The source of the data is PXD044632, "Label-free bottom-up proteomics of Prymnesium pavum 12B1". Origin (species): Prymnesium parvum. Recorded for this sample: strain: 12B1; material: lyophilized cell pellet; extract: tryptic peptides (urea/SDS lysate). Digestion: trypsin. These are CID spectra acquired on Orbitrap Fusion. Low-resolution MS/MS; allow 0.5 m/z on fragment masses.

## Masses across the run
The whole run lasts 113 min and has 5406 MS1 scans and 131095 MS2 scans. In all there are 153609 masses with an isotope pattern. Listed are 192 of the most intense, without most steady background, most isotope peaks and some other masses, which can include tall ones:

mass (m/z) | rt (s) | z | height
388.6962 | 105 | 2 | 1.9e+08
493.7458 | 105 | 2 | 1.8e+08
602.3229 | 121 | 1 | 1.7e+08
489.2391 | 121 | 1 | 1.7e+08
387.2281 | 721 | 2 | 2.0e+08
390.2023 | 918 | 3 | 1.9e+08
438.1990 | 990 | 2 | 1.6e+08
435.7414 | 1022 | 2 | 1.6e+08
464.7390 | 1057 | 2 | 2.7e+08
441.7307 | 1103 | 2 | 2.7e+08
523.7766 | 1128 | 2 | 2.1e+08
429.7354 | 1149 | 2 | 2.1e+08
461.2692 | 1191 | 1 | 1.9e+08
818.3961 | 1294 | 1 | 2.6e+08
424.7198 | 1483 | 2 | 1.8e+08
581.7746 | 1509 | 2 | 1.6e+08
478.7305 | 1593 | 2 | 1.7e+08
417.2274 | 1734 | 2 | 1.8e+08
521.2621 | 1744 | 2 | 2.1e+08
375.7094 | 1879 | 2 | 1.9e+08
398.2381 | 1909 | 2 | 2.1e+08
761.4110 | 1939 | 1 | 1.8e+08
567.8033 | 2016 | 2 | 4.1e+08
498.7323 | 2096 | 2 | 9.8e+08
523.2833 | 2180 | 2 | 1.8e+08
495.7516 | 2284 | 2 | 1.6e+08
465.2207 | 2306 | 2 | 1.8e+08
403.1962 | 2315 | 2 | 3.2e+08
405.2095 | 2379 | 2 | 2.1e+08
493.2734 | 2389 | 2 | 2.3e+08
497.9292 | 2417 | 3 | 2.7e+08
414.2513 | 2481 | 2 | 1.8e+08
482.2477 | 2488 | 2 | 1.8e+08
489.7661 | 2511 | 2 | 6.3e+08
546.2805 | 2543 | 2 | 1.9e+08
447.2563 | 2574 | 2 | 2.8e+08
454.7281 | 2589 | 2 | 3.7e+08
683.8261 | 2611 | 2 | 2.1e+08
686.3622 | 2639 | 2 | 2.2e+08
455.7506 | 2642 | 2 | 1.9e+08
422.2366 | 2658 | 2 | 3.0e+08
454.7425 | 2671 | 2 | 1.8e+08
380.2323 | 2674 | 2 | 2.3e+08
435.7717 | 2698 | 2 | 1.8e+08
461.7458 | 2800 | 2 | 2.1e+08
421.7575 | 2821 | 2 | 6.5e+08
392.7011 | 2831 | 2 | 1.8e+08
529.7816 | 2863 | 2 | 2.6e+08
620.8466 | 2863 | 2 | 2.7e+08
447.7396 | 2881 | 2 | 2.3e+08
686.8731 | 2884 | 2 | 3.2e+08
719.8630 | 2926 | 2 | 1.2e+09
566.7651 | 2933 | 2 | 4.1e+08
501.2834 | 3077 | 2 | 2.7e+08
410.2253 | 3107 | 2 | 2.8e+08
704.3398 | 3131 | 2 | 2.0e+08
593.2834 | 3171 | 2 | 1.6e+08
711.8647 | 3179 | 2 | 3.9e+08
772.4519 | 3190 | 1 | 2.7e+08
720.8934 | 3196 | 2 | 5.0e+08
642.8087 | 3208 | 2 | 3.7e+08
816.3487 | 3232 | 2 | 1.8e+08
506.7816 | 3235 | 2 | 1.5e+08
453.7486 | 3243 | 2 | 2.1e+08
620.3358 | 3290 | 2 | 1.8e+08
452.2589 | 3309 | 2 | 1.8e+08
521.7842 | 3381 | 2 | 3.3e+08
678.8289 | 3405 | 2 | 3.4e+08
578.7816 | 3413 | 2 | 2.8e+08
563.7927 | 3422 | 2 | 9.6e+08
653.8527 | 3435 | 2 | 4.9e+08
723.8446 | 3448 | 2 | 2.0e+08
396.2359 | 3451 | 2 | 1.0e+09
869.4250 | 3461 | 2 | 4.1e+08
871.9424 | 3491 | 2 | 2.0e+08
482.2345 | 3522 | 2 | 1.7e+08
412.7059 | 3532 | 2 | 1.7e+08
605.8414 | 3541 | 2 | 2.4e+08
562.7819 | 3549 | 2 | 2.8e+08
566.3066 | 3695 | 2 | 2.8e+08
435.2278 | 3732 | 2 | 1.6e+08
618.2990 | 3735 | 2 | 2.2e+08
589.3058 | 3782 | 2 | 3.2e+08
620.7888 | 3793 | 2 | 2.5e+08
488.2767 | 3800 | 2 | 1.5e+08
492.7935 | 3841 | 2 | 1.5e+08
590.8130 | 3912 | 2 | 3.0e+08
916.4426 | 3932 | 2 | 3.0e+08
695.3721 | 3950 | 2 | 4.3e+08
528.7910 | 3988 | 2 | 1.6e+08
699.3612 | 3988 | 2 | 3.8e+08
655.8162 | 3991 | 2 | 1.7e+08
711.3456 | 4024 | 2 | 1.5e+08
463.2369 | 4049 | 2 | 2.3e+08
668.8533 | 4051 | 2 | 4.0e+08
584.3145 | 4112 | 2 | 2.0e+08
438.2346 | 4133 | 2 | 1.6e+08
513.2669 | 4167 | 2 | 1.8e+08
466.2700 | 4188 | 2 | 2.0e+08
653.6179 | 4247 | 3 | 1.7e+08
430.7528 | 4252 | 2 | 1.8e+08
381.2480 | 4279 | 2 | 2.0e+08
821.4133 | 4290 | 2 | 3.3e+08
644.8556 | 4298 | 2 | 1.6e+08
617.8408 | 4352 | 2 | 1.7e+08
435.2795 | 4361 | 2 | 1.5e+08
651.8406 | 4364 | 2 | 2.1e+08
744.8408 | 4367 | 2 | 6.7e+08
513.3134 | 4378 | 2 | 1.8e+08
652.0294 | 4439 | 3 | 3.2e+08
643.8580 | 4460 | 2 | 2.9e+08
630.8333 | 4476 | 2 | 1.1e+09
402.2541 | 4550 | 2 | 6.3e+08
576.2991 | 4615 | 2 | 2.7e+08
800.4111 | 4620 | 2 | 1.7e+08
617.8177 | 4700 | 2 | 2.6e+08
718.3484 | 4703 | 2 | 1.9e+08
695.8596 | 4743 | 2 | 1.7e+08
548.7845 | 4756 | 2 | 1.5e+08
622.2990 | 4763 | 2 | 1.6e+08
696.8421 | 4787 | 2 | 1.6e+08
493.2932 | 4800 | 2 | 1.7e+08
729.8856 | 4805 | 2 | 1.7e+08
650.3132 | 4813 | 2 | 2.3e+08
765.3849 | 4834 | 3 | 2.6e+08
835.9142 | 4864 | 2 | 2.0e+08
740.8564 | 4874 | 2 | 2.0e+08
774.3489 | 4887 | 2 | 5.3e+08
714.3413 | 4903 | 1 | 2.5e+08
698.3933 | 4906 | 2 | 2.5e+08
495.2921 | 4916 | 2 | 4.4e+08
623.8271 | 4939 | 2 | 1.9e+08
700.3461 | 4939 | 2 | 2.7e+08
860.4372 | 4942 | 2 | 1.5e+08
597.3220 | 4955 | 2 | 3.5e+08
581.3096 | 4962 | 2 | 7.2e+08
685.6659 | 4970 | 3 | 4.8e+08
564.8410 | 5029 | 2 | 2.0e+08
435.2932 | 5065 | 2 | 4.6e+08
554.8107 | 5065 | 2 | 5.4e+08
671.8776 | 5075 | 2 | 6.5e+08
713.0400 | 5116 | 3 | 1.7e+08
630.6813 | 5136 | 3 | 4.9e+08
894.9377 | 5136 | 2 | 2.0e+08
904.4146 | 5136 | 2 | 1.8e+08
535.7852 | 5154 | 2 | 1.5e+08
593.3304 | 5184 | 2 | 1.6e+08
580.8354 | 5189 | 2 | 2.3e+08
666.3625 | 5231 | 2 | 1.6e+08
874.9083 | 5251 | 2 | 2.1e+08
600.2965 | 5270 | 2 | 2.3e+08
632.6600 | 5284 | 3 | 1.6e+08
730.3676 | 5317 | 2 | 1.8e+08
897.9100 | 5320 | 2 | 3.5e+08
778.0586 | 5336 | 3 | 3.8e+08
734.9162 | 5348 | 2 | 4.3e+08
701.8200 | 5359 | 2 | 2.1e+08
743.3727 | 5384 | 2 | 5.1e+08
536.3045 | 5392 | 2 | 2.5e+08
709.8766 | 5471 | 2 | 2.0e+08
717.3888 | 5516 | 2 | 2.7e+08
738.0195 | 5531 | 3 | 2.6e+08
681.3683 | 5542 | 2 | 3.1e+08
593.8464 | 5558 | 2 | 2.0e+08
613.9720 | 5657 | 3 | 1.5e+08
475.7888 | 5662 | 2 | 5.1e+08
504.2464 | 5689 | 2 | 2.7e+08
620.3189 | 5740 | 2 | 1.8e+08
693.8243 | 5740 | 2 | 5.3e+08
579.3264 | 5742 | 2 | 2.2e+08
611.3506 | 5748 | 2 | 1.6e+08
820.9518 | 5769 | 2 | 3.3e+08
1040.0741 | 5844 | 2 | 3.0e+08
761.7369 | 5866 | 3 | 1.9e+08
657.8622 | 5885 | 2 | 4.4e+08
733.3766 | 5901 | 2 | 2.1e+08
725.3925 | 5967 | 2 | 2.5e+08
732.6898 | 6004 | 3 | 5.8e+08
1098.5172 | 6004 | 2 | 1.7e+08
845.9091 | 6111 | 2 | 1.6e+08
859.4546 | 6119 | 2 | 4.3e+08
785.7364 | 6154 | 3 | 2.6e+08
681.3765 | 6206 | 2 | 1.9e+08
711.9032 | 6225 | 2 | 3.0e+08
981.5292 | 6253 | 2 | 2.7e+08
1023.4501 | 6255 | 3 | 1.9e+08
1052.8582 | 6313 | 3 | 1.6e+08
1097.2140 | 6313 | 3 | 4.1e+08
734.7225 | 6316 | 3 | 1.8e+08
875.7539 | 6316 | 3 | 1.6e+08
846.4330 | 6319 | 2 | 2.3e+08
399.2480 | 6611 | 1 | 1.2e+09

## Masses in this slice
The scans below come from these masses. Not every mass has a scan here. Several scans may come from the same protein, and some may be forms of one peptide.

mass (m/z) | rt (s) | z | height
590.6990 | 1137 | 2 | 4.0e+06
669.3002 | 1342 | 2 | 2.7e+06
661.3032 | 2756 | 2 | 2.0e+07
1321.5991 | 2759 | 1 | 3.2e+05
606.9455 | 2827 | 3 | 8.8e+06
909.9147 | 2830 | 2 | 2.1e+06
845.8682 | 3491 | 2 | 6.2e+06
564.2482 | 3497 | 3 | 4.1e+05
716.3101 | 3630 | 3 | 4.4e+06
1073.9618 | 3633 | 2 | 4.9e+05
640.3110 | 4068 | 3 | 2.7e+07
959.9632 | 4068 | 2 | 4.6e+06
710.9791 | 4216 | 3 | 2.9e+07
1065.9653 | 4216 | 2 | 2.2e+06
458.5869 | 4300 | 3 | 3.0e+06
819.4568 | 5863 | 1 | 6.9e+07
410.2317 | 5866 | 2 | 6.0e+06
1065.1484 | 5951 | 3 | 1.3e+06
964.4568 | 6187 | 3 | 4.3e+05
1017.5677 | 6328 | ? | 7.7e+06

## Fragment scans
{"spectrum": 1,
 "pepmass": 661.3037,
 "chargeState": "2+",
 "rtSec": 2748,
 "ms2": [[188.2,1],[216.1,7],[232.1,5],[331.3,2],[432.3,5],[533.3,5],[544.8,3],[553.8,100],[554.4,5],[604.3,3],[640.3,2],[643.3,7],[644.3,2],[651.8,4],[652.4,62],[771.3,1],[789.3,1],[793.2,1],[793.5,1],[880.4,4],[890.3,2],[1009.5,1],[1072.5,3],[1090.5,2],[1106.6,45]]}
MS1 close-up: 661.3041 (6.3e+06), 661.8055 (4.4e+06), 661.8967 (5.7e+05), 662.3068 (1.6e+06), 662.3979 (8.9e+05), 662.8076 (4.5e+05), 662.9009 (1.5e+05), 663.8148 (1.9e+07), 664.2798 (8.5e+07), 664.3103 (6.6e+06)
Rank 1: NTPESEMTTVGR, 99%
From: GH16 domain-containing protein (AB1Y20_021127, A0AB34JIR1)
Identified fragments: 188.2 is a2 | 216.1 is b2 | 232.1 is y2 | 331.3 is y3 | 432.3 is y4 | 533.3 is y5 | 544.8 is y10-18^2 | 553.8 is y10^2 | 604.3 is y11^2 | 640.3 is b6-18 | 652.4 is prec-18^2 | 771.3 is b7-18 | 789.3 is b7 | 880.4 is y8 | 890.3 is b8 | 1009.5 is y9 | 1072.5 is b10-18 | 1090.5 is b10 | 1106.6 is y10

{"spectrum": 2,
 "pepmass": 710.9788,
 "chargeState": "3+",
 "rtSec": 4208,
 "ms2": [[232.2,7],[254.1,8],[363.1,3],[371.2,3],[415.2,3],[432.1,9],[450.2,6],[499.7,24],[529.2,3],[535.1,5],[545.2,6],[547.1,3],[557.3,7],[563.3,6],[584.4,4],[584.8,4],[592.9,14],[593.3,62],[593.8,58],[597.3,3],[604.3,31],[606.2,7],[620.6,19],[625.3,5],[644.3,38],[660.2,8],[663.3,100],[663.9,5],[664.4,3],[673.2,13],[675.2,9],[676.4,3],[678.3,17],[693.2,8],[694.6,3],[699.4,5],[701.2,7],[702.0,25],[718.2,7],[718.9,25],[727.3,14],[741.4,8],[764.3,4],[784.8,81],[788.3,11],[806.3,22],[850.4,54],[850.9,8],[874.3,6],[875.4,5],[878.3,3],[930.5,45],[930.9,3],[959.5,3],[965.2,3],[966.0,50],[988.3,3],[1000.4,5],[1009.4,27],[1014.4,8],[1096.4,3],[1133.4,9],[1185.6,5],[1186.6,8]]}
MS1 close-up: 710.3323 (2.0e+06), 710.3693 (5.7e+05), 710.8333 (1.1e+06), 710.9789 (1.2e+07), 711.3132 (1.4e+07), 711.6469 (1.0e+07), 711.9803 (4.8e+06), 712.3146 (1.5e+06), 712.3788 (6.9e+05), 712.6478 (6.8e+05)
Rank 1: ISAC(+57.02)MDQPDDSGLHPFQGR, 99%
From: GH16 domain-containing protein (AB1Y20_021127, A0AB34JIR1)
Identified fragments: 232.2 is y2 | 432.1 is b4 | 499.7 is y9^2 | 545.2 is b5-18 | 557.3 is y10^2 | 563.3 is b5 | 604.3 is y5 | 620.6 is y16^3 | 644.3 is y17^3 | 660.2 is b6-18 | 663.3 is y12^2 | 678.3 is b6 | 727.3 is y13^2 | 741.4 is y6 | 764.3 is b14^2 | 784.8 is y14^2 | 788.3 is b7-18 | 806.3 is b7 | 850.4 is y15^2 | 930.5 is y16^2 | 966.0 is y17^2 | 1009.4 is y18^2 | 1133.4 is b10

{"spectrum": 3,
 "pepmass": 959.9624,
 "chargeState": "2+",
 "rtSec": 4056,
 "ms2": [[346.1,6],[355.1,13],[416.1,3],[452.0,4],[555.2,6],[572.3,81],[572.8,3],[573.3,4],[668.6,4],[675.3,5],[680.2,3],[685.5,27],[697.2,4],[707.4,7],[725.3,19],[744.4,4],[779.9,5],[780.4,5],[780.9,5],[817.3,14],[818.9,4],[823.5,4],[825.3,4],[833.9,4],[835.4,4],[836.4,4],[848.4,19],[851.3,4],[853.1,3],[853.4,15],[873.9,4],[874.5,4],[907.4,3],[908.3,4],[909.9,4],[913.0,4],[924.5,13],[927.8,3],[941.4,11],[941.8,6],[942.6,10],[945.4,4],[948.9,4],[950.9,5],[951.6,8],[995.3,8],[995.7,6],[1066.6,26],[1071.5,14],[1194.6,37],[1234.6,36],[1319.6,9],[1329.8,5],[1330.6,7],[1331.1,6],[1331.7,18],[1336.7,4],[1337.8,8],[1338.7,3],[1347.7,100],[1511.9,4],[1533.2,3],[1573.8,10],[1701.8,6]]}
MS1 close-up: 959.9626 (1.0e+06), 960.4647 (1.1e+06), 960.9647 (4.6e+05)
Rank 1: IGDTSNHGAAFYLPEQAK, 99%
From: GH16 domain-containing protein (AB1Y20_021127, A0AB34JIR1)
Identified fragments: 346.1 is y3 | 572.3 is y5 | 685.5 is y6 | 707.4 is b7-18 | 725.3 is b7 | 817.3 is y15^2 | 835.4 is b9-18 | 848.4 is y7 | 853.4 is b9 | 907.4 is b10-17 | 924.5 is b10 | 995.7 is y8 | 1066.6 is y9 | 1071.5 is b11 | 1194.6 is y11 | 1234.6 is b12 | 1319.6 is a13 | 1329.8 is b13-18 | 1330.6 is b13-17 | 1331.7 is y12 | 1347.7 is b13 | 1573.8 is b15 | 1701.8 is b16

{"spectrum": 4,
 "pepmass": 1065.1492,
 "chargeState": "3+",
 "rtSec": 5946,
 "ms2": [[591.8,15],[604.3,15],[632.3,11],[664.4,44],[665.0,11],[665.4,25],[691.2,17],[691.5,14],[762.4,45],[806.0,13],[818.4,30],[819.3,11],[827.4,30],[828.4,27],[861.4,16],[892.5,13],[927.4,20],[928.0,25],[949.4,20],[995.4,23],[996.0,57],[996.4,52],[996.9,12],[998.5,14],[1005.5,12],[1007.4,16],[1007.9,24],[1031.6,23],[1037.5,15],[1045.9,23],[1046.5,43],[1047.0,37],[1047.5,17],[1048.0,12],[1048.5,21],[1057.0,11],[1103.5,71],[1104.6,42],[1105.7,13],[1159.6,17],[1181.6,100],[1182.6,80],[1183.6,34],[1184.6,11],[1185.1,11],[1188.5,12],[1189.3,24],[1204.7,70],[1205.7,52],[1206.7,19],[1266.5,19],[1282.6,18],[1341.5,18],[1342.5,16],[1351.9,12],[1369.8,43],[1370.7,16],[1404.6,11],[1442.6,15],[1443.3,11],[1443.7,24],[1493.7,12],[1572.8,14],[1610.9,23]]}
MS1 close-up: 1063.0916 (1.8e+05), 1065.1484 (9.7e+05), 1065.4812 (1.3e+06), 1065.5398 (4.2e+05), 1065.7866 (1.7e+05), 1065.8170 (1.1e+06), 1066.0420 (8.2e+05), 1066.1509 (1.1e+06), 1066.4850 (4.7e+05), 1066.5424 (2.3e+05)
Rank 1: NKELFGEWVTPTGYETC(+57.02)PEQYPDAAYK, 90%
From: GH16 domain-containing protein (AB1Y20_021127, A0AB34JIR1)
Identified fragments: 632.3 is b5 | 664.4 is y6 | 818.4 is b7 | 819.3 is b7 13C | 827.4 is y7 | 927.4 is b16^2 | 995.4 is y17^2 | 1045.9 is y18^2 | 1103.5 is b9 | 1104.6 is b9 13C | 1181.6 is y10 | 1182.6 is y10 13C | 1188.5 is y20^2 | 1204.7 is b10 | 1205.7 is b10 13C | 1341.5 is y11 | 1342.5 is y11 13C | 1442.6 is y12

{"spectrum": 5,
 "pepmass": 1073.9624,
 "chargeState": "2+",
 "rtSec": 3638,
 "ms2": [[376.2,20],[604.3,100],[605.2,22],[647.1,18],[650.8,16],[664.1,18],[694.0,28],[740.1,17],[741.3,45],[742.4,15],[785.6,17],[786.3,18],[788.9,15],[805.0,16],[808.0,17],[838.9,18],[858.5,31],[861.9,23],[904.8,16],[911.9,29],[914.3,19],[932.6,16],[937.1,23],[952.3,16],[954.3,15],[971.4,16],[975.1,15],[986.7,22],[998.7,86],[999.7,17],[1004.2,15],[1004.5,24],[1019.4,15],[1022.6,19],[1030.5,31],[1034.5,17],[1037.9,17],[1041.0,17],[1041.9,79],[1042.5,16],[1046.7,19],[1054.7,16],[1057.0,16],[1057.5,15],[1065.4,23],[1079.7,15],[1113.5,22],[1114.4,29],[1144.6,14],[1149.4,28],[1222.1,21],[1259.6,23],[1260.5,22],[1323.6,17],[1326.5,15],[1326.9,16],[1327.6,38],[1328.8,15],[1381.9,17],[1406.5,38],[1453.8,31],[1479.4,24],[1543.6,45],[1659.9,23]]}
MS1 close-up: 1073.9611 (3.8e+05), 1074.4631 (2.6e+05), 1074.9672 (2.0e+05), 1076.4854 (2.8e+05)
Against scan 2, this peptide measures about 16.00 Da heavier. Recurring here: scan 2's y5 and y6. Shifted by that mass, divided by the ion's charge: scan 2's b10 to 1149.4, y15^2 to 858.5.
Rank 1: ISAC(+57.02)M(+15.99)DQPDDSGLHPFQGR, 90%
From: GH16 domain-containing protein (AB1Y20_021127, A0AB34JIR1)
Identified fragments: 604.3 is y5 | 605.2 is y5 13C | 741.3 is y6 | 742.4 is y6 13C | 858.5 is y15^2 | 998.7 is y9 | 999.7 is y9 13C | 1034.5 is b9 | 1113.5 is y10 | 1149.4 is b10 | 1406.5 is b13 | 1453.8 is y13 | 1543.6 is b14

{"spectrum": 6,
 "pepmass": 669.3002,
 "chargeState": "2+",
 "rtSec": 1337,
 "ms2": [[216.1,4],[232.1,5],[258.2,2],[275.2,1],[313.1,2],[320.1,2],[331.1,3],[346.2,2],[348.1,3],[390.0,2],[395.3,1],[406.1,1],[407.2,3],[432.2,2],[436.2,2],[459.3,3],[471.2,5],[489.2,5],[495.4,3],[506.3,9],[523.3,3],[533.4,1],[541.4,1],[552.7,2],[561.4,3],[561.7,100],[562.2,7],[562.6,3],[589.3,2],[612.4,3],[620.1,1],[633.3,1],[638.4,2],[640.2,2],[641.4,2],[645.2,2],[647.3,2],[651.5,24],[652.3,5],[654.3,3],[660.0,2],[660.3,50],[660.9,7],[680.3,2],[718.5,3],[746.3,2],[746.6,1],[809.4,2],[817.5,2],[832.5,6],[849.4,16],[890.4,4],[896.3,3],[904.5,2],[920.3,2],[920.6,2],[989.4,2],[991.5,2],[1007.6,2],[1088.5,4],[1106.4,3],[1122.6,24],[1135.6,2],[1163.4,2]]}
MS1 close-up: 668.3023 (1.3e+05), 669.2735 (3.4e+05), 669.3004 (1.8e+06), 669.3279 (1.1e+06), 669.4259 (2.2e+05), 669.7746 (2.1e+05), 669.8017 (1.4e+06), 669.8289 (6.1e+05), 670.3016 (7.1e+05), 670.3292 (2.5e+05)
Relative to scan 1, this peptide measures about 15.99 Da heavier. Shared peaks include scan 1's b2, y2, y3 and y4. Shifted by that mass, divided by the ion's charge: that scan's b10 to 1106.4, y8 to 896.3, y10 to 1122.6, y10^2 to 561.7, y11^2 to 612.4.
Rank 1: NTPESEM(+15.99)TTVGR, 99%
From: GH16 domain-containing protein (AB1Y20_021127, A0AB34JIR1)
Identified fragments: 216.1 is b2 | 232.1 is y2 | 331.1 is y3 | 432.2 is y4 | 561.7 is y10^2 | 612.4 is y11^2 | 660.3 is prec-18^2 | 896.3 is y8 | 1088.5 is b10-18 | 1106.4 is b10 | 1122.6 is y10

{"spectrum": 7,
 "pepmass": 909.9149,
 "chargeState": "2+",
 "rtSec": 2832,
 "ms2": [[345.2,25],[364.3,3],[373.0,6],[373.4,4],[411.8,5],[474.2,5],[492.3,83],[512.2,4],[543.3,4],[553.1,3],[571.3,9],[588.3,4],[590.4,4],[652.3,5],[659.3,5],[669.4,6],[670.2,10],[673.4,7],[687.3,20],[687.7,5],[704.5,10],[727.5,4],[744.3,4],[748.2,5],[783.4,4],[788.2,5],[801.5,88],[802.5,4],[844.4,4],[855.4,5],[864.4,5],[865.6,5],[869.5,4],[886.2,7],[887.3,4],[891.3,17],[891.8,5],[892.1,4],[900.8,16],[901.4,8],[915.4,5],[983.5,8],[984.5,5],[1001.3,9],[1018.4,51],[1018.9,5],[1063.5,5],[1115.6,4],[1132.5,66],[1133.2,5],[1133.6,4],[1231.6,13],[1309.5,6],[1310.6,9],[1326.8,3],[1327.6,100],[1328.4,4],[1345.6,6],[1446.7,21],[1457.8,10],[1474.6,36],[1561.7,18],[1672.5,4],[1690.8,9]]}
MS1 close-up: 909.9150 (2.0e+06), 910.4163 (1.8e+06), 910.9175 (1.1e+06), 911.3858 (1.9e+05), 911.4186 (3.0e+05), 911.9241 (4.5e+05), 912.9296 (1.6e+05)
Rank 1: KEDTNVGC(+57.02)NPPDFPTK, 99%
From: GH16 domain-containing protein (AB1Y20_021127, A0AB34JIR1)
Identified fragments: 345.2 is a3 or y3 | 492.3 is y4 | 571.3 is b5-17 | 588.3 is b5 | 590.4 is y5-17 | 659.3 is a6 | 669.4 is b6-18 | 670.2 is b6-17 | 673.4 is y12^2 | 687.3 is b6 | 704.5 is y6 | 744.3 is b7 | 783.4 is y7-18 | 801.5 is y7 | 802.5 is y7 13C | 900.8 is prec-18^2 | 915.4 is y8 | 1001.3 is b9-17 | 1018.4 is b9 | 1132.5 is y10 | 1231.6 is y11 | 1309.5 is b12-18 | 1310.6 is b12-17 | 1327.6 is b12 | 1328.4 is b12 13C | 1345.6 is y12 | 1446.7 is y13 | 1474.6 is b13 | 1561.7 is y14 | 1690.8 is y15

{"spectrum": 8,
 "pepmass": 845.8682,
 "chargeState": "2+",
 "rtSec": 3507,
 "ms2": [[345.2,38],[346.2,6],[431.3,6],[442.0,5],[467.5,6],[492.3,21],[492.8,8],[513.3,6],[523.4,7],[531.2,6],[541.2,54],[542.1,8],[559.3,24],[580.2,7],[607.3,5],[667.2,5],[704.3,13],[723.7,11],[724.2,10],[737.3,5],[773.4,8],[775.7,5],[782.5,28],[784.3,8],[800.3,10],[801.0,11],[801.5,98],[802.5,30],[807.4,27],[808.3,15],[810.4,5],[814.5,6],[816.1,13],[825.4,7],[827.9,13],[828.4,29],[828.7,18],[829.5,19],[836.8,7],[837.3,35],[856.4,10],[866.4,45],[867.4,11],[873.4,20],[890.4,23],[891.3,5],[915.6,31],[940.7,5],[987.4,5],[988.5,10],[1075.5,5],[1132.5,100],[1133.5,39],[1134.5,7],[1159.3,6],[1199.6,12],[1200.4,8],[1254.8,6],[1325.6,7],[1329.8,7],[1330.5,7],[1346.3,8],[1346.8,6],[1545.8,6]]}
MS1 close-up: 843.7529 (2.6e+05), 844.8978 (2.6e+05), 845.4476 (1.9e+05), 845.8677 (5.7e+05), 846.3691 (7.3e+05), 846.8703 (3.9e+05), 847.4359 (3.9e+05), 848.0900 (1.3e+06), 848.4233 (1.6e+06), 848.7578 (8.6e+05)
Relative to scan 7, the neutral mass is about 128.09 Da lighter. The peaks in common include that scan's y4, y6, y7, y8 and y10. Shifted by that mass: scan 7's b6 to 559.3 (b5 here), b9 to 890.4 (b8 here), b12 to 1199.6 (b11 here).
Rank 1: EDTNVGC(+57.02)NPPDFPTK, 99%
From: GH16 domain-containing protein (AB1Y20_021127, A0AB34JIR1)
Identified fragments: 345.2 is y3 | 442.0 is b4-18 | 492.3 is y4 | 531.2 is a5 | 541.2 is b5-18 | 559.3 is b5 | 607.3 is y5 | 704.3 is y6 | 723.7 is y13^2 | 784.3 is y7-17 | 801.5 is y7 | 802.5 is y7 13C | 837.3 is prec-18^2 | 873.4 is b8-17 | 890.4 is b8 | 891.3 is b8 13C | 915.6 is y8 | 987.4 is b9 | 1075.5 is y9 | 1132.5 is y10 | 1133.5 is y10 13C | 1199.6 is b11 | 1200.4 is b11 13C

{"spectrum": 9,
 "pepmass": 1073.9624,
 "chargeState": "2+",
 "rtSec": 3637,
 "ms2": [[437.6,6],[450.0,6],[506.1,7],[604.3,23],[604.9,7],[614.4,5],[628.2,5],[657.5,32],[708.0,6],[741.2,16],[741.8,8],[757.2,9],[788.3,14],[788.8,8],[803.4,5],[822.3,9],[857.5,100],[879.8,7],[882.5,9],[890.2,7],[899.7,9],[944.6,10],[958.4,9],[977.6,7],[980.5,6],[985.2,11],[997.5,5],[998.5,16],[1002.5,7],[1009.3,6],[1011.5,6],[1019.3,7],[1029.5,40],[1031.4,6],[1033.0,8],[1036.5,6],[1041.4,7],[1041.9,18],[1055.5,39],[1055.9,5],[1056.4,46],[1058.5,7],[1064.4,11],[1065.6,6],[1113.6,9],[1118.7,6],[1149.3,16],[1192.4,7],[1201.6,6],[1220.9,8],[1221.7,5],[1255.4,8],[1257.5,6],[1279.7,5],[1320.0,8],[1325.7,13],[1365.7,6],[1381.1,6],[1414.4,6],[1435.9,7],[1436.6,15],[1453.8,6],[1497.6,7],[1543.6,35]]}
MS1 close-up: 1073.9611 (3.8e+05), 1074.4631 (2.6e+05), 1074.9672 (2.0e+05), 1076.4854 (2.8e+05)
The same precursor as scan 5 and at about the same time. Recurring here: scan 5's b10, b14, y5, y6, y9, y10 and y13.
Rank 1: ISAC(+57.02)M(+15.99)DQPDDSGLHPFQGR, 90%
From: GH16 domain-containing protein (AB1Y20_021127, A0AB34JIR1)
Identified fragments: 604.3 is y5 | 741.2 is y6 | 822.3 is b7 | 958.4 is b17^2 | 980.5 is y9-18 | 998.5 is y9 | 1113.6 is y10 | 1149.3 is b10 | 1325.7 is y12 | 1436.6 is y13-17 | 1453.8 is y13 | 1543.6 is b14

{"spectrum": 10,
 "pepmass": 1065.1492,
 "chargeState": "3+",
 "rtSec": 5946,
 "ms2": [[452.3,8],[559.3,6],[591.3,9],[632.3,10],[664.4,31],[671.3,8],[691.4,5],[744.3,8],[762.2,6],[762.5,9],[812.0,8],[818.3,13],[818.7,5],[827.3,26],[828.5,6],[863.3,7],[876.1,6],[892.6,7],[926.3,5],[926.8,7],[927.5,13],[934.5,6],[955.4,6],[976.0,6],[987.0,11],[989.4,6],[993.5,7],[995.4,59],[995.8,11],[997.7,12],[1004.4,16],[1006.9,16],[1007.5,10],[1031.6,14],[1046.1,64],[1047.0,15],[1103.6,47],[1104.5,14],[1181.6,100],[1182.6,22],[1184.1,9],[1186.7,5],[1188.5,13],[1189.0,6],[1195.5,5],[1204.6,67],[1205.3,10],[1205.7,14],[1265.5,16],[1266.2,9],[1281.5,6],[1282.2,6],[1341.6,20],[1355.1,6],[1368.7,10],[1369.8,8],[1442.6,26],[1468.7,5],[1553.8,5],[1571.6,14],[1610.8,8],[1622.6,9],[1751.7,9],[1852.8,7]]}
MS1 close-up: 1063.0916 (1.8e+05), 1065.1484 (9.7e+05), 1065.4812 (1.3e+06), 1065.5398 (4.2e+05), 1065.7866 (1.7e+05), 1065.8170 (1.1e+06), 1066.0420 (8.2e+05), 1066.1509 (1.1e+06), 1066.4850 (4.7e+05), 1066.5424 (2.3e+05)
The same precursor as scan 4 and at about the same time. Recurring here: scan 4's y6, y7, y10, y11, y12, y17^2, y18^2 and y20^2.
Rank 1: NKELFGEWVTPTGYETC(+57.02)PEQYPDAAYK, 99%
From: GH16 domain-containing protein (AB1Y20_021127, A0AB34JIR1)
Identified fragments: 452.3 is y4 | 591.3 is y10^2 | 632.3 is b5 | 664.4 is y6 | 812.0 is b14^2 | 818.3 is b7 | 827.3 is y7 | 828.5 is y7 13C | 926.8 is b16^2 | 955.4 is y8 | 995.4 is y17^2 | 1004.4 is b8 | 1006.9 is b17^2 | 1046.1 is y18^2 | 1103.6 is b9 | 1104.5 is b9 13C | 1181.6 is y10 | 1182.6 is y10 13C | 1184.1 is b20^2 | 1186.7 is b10-18 | 1188.5 is y20^2 | 1204.6 is b10 | 1265.5 is b21^2 | 1281.5 is y22^2 | 1341.6 is y11 | 1355.1 is y23^2 | 1442.6 is y12 | 1571.6 is y13 | 1622.6 is b14 | 1852.8 is b16

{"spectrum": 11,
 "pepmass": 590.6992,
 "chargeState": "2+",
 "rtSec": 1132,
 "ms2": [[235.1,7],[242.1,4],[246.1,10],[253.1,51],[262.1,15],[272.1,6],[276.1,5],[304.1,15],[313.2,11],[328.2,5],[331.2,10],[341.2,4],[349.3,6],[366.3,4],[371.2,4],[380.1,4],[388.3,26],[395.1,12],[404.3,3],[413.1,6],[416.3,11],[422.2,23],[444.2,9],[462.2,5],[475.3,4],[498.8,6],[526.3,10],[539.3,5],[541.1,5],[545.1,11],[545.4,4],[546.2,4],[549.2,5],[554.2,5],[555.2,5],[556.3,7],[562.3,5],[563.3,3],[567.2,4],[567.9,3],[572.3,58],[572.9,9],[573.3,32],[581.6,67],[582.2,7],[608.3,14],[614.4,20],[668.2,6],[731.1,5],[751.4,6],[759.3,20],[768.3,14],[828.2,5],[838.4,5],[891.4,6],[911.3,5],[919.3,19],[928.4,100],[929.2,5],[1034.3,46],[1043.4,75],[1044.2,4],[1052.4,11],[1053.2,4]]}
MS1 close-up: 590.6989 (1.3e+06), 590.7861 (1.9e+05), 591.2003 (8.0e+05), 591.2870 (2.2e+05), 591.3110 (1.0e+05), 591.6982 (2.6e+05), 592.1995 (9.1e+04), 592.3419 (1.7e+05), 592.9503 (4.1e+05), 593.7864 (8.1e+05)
Rank 1: HDC(+57.02)C(+57.02)WC(+57.02)DK, 99%
From: GH16 domain-containing protein (AB1Y20_021127, A0AB34JIR1)
Identified fragments: 235.1 is b2-18 | 253.1 is b2 | 262.1 is y2 | 395.1 is b3-18 | 413.1 is b3 | 422.2 is y3 | 581.6 is prec-18^2 | 608.3 is y4 | 759.3 is b5 | 768.3 is y5 | 911.3 is y6-17 | 919.3 is b6 | 928.4 is y6 | 1034.3 is b7 | 1043.4 is y7

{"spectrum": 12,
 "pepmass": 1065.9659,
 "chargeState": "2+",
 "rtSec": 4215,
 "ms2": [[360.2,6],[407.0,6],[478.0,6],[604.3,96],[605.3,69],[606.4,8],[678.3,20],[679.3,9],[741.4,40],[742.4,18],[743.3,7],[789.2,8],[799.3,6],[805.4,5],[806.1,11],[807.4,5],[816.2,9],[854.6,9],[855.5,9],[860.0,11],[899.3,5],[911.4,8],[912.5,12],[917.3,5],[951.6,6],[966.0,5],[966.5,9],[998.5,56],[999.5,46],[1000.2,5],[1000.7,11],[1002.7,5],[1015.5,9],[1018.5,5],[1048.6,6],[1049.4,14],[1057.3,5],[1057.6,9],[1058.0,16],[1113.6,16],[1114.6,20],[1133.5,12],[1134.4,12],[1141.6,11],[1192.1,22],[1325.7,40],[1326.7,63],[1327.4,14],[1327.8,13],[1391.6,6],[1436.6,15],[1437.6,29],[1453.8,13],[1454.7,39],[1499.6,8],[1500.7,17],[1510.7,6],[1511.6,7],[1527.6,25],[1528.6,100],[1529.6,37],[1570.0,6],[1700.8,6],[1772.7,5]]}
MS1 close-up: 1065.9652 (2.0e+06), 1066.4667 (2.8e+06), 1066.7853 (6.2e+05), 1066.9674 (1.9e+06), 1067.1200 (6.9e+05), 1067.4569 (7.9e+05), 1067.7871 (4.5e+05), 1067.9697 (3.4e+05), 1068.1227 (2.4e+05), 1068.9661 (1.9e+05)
The same neutral mass as scan 2, in a different charge state and at about the same time. The peaks in common include that scan's b6, b10, y5, y6 and y17^2.
Rank 1: ISAC(+57.02)MDQPDDSGLHPFQGR, 99%
From: GH16 domain-containing protein (AB1Y20_021127, A0AB34JIR1)
Identified fragments: 360.2 is y3 | 604.3 is y5 | 678.3 is b6 | 679.3 is b6 13C | 741.4 is y6 | 742.4 is y6 13C | 789.2 is b7-17 | 854.6 is y7 | 911.4 is y8 | 966.0 is y17^2 | 998.5 is y9 | 1018.5 is b9 | 1113.6 is y10 | 1133.5 is b10 | 1325.7 is y12 | 1436.6 is y13-17 | 1453.8 is y13 | 1510.7 is b14-17 | 1511.6 is b14-17 13C | 1527.6 is b14

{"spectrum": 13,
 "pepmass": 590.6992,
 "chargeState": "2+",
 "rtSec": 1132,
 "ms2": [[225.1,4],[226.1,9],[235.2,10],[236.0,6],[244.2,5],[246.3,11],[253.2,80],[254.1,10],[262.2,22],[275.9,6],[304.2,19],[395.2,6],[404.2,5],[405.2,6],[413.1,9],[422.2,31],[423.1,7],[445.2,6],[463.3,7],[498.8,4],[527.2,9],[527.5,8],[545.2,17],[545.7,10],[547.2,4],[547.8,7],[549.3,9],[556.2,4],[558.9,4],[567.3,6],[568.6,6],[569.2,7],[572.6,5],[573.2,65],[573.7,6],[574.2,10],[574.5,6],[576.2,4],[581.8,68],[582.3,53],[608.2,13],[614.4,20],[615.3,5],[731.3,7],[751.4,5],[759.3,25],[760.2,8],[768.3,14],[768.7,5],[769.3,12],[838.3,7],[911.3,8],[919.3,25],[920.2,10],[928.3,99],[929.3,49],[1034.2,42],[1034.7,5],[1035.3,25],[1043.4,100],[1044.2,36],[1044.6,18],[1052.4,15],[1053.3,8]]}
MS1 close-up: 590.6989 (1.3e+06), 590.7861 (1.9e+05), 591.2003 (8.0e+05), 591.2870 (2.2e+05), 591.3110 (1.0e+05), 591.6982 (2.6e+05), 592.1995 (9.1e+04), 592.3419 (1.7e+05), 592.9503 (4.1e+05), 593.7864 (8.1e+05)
Same precursor as scan 11 and at about the same time. The peaks in common include that scan's b6, b7, y2, y3, y4, y5, y6 and y7.
Rank 1: HDC(+57.02)C(+57.02)WC(+57.02)DK, 99%
From: GH16 domain-containing protein (AB1Y20_021127, A0AB34JIR1)
Identified fragments: 225.1 is a2 | 235.2 is b2-18 | 244.2 is y2-18 | 253.2 is b2 | 262.2 is y2 | 395.2 is b3-18 | 404.2 is y3-18 | 405.2 is y3-17 | 413.1 is b3 | 422.2 is y3 | 423.1 is y3 13C | 545.2 is a4 | 573.2 is b4 | 581.8 is prec-18^2 | 608.2 is y4 | 731.3 is a5 | 759.3 is b5 | 760.2 is b5 13C | 768.3 is y5 | 911.3 is y6-17 | 919.3 is b6 | 920.2 is b6 13C | 928.3 is y6 | 929.3 is y6 13C | 1034.2 is b7 | 1043.4 is y7 | 1044.2 is y7 13C

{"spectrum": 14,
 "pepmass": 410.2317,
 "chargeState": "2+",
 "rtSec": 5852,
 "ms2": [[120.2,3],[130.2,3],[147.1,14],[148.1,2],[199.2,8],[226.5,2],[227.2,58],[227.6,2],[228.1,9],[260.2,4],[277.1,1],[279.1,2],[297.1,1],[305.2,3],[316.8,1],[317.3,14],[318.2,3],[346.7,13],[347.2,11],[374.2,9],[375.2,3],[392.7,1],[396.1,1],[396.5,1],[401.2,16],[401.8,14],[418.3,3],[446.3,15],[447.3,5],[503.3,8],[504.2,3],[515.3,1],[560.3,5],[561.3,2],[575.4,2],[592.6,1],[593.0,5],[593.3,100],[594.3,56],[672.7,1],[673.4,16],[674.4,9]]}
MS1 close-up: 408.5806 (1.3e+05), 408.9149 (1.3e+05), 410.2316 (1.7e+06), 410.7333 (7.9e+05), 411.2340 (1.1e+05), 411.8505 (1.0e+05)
Rank 1: (+27.99)-VVFEGLK, 85% / another sequence or form, 15%
From: Ribulose bisphosphate carboxylase large chain (rbcL, Q9GFX2)
Identified fragments: 120.2 is imm. F | 130.2 is y1-17 | 147.1 is y1 | 199.2 is a2 | 227.2 is b2 | 260.2 is y2 | 317.3 is y3 | 346.7 is y6^2 | 374.2 is b3 | 375.2 is b3 13C | 401.2 is prec-18^2 | 446.3 is y4 | 447.3 is y4 13C | 503.3 is b4 | 504.2 is b4 13C | 560.3 is b5 | 561.3 is b5 13C | 593.3 is y5 | 673.4 is b6

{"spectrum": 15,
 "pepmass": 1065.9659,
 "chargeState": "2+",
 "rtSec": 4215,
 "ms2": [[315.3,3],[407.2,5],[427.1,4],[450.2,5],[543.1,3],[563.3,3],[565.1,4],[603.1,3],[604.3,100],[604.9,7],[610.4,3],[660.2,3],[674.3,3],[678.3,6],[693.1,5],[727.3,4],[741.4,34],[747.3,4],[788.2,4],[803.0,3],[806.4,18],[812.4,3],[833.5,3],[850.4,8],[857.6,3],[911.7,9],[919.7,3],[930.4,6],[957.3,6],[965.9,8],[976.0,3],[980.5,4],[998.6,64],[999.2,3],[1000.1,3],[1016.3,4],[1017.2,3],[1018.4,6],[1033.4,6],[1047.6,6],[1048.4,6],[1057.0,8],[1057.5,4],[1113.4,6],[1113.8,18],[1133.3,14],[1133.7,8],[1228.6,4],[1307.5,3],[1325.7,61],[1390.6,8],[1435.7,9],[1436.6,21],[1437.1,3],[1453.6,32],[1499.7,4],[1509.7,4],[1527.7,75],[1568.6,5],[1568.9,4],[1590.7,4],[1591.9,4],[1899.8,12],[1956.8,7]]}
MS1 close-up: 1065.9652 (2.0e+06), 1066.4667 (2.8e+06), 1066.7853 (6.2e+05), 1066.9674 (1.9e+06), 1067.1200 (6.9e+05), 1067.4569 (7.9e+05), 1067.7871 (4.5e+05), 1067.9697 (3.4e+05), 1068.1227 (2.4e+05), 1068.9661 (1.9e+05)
Same precursor as scan 12 and at about the same time. The peaks in common include that scan's y5, y6, y8, y9, y10, y12, y13 and y17^2.
Rank 1: ISAC(+57.02)MDQPDDSGLHPFQGR, 99%
From: GH16 domain-containing protein (AB1Y20_021127, A0AB34JIR1)
Identified fragments: 563.3 is b5 | 604.3 is y5 | 660.2 is b6-18 | 678.3 is b6 | 741.4 is y6 | 788.2 is b7-18 | 806.4 is b7 | 850.4 is y15^2 | 911.7 is y8 | 930.4 is y16^2 | 965.9 is y17^2 | 980.5 is y9-18 | 998.6 is y9 | 1018.4 is b9 | 1057.0 is prec-18^2 | 1113.8 is y10 | 1133.3 is b10 | 1228.6 is y11 | 1325.7 is y12 | 1390.6 is b13 | 1435.7 is y13-18 | 1436.6 is y13-17 | 1453.6 is y13 | 1499.7 is a14 | 1509.7 is b14-18 | 1527.7 is b14 | 1899.8 is b17 | 1956.8 is b18

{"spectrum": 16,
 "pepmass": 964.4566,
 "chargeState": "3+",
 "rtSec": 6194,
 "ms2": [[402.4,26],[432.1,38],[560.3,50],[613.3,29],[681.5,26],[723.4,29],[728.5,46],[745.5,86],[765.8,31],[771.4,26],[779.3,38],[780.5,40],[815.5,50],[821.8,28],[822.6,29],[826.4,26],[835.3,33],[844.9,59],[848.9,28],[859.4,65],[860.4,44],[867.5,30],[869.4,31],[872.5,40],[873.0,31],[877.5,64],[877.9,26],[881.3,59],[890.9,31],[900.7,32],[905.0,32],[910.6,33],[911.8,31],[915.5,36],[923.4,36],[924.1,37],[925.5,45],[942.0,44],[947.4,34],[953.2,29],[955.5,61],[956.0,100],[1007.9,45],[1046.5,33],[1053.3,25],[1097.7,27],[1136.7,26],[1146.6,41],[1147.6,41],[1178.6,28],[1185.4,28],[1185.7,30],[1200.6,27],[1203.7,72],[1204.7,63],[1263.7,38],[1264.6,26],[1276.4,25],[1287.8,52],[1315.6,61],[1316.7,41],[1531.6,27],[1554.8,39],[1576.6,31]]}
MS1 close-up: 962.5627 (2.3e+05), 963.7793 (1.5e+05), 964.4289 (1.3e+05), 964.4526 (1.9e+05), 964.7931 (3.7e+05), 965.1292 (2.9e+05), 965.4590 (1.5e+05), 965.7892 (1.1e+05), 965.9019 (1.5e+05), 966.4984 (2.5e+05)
Rank 1: M(+15.99)IPQEPM(+15.99)SLVMNTAIGTWNGGAGALDGK, 65% / M(+15.99)IPQEPMSLVM(+15.99)NTAIGTWNGGAGALDGK, 20% / MIPQEPM(+15.99)SLVM(+15.99)NTAIGTWNGGAGALDGK, 5%
These differ only in where the modification sits.
From: GH16 domain-containing protein (AB1Y20_021127, A0AB34JIR1)
Identified fragments under the best match: 560.3 is y6 | 613.3 is y7-18 | 745.5 is y9 | 844.9 is b15^2 | 859.4 is y10 or b7 | 867.5 is y18^2 | 924.1 is b17^2 | 1146.6 is y12 | 1203.7 is y13 or y24^2

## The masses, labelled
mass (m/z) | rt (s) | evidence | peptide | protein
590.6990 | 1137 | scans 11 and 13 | HDC(+57.02)C(+57.02)WC(+57.02)DK | GH16 domain-containing protein (A0AB34JIR1)
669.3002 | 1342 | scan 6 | NTPESEM(+15.99)TTVGR | GH16 domain-containing protein (A0AB34JIR1)
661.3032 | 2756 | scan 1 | NTPESEMTTVGR | GH16 domain-containing protein (A0AB34JIR1)
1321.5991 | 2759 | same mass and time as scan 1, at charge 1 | NTPESEMTTVGR | GH16 domain-containing protein (A0AB34JIR1)
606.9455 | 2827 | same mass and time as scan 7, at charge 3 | KEDTNVGC(+57.02)NPPDFPTK | GH16 domain-containing protein (A0AB34JIR1)
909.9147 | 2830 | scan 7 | KEDTNVGC(+57.02)NPPDFPTK | GH16 domain-containing protein (A0AB34JIR1)
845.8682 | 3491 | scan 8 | EDTNVGC(+57.02)NPPDFPTK | GH16 domain-containing protein (A0AB34JIR1)
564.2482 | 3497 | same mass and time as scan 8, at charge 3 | EDTNVGC(+57.02)NPPDFPTK | GH16 domain-containing protein (A0AB34JIR1)
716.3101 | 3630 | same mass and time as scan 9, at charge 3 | ISAC(+57.02)M(+15.99)DQPDDSGLHPFQGR | GH16 domain-containing protein (A0AB34JIR1)
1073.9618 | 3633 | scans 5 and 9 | ISAC(+57.02)M(+15.99)DQPDDSGLHPFQGR | GH16 domain-containing protein (A0AB34JIR1)
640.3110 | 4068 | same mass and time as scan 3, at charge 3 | IGDTSNHGAAFYLPEQAK | GH16 domain-containing protein (A0AB34JIR1)
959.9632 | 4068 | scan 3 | IGDTSNHGAAFYLPEQAK | GH16 domain-containing protein (A0AB34JIR1)
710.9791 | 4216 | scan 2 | ISAC(+57.02)MDQPDDSGLHPFQGR | GH16 domain-containing protein (A0AB34JIR1)
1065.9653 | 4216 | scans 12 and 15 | ISAC(+57.02)MDQPDDSGLHPFQGR | GH16 domain-containing protein (A0AB34JIR1)
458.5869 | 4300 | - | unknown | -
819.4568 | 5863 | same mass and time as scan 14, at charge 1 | (+27.99)-VVFEGLK | rbcL
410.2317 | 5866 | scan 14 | (+27.99)-VVFEGLK | rbcL
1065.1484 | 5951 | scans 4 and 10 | NKELFGEWVTPTGYETC(+57.02)PEQYPDAAYK | GH16 domain-containing protein (A0AB34JIR1)
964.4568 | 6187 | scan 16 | M(+15.99)IPQEPM(+15.99)SLVMNTAIGTWNGGAGALDGK (site uncertain) | GH16 domain-containing protein (A0AB34JIR1)
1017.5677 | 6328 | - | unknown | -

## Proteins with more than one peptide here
- Scans 1, 2, 3, 4, 5, 6, 7, 8, 9, 10, 11, 12, 13, 15 and 16: 8 peptides of GH16 domain-containing protein (AB1Y20_021127, A0AB34JIR1). These scans cover residues 11-30, 63-80, 192-210, 362-389, 406-421 and 427-453 of its 564 residues.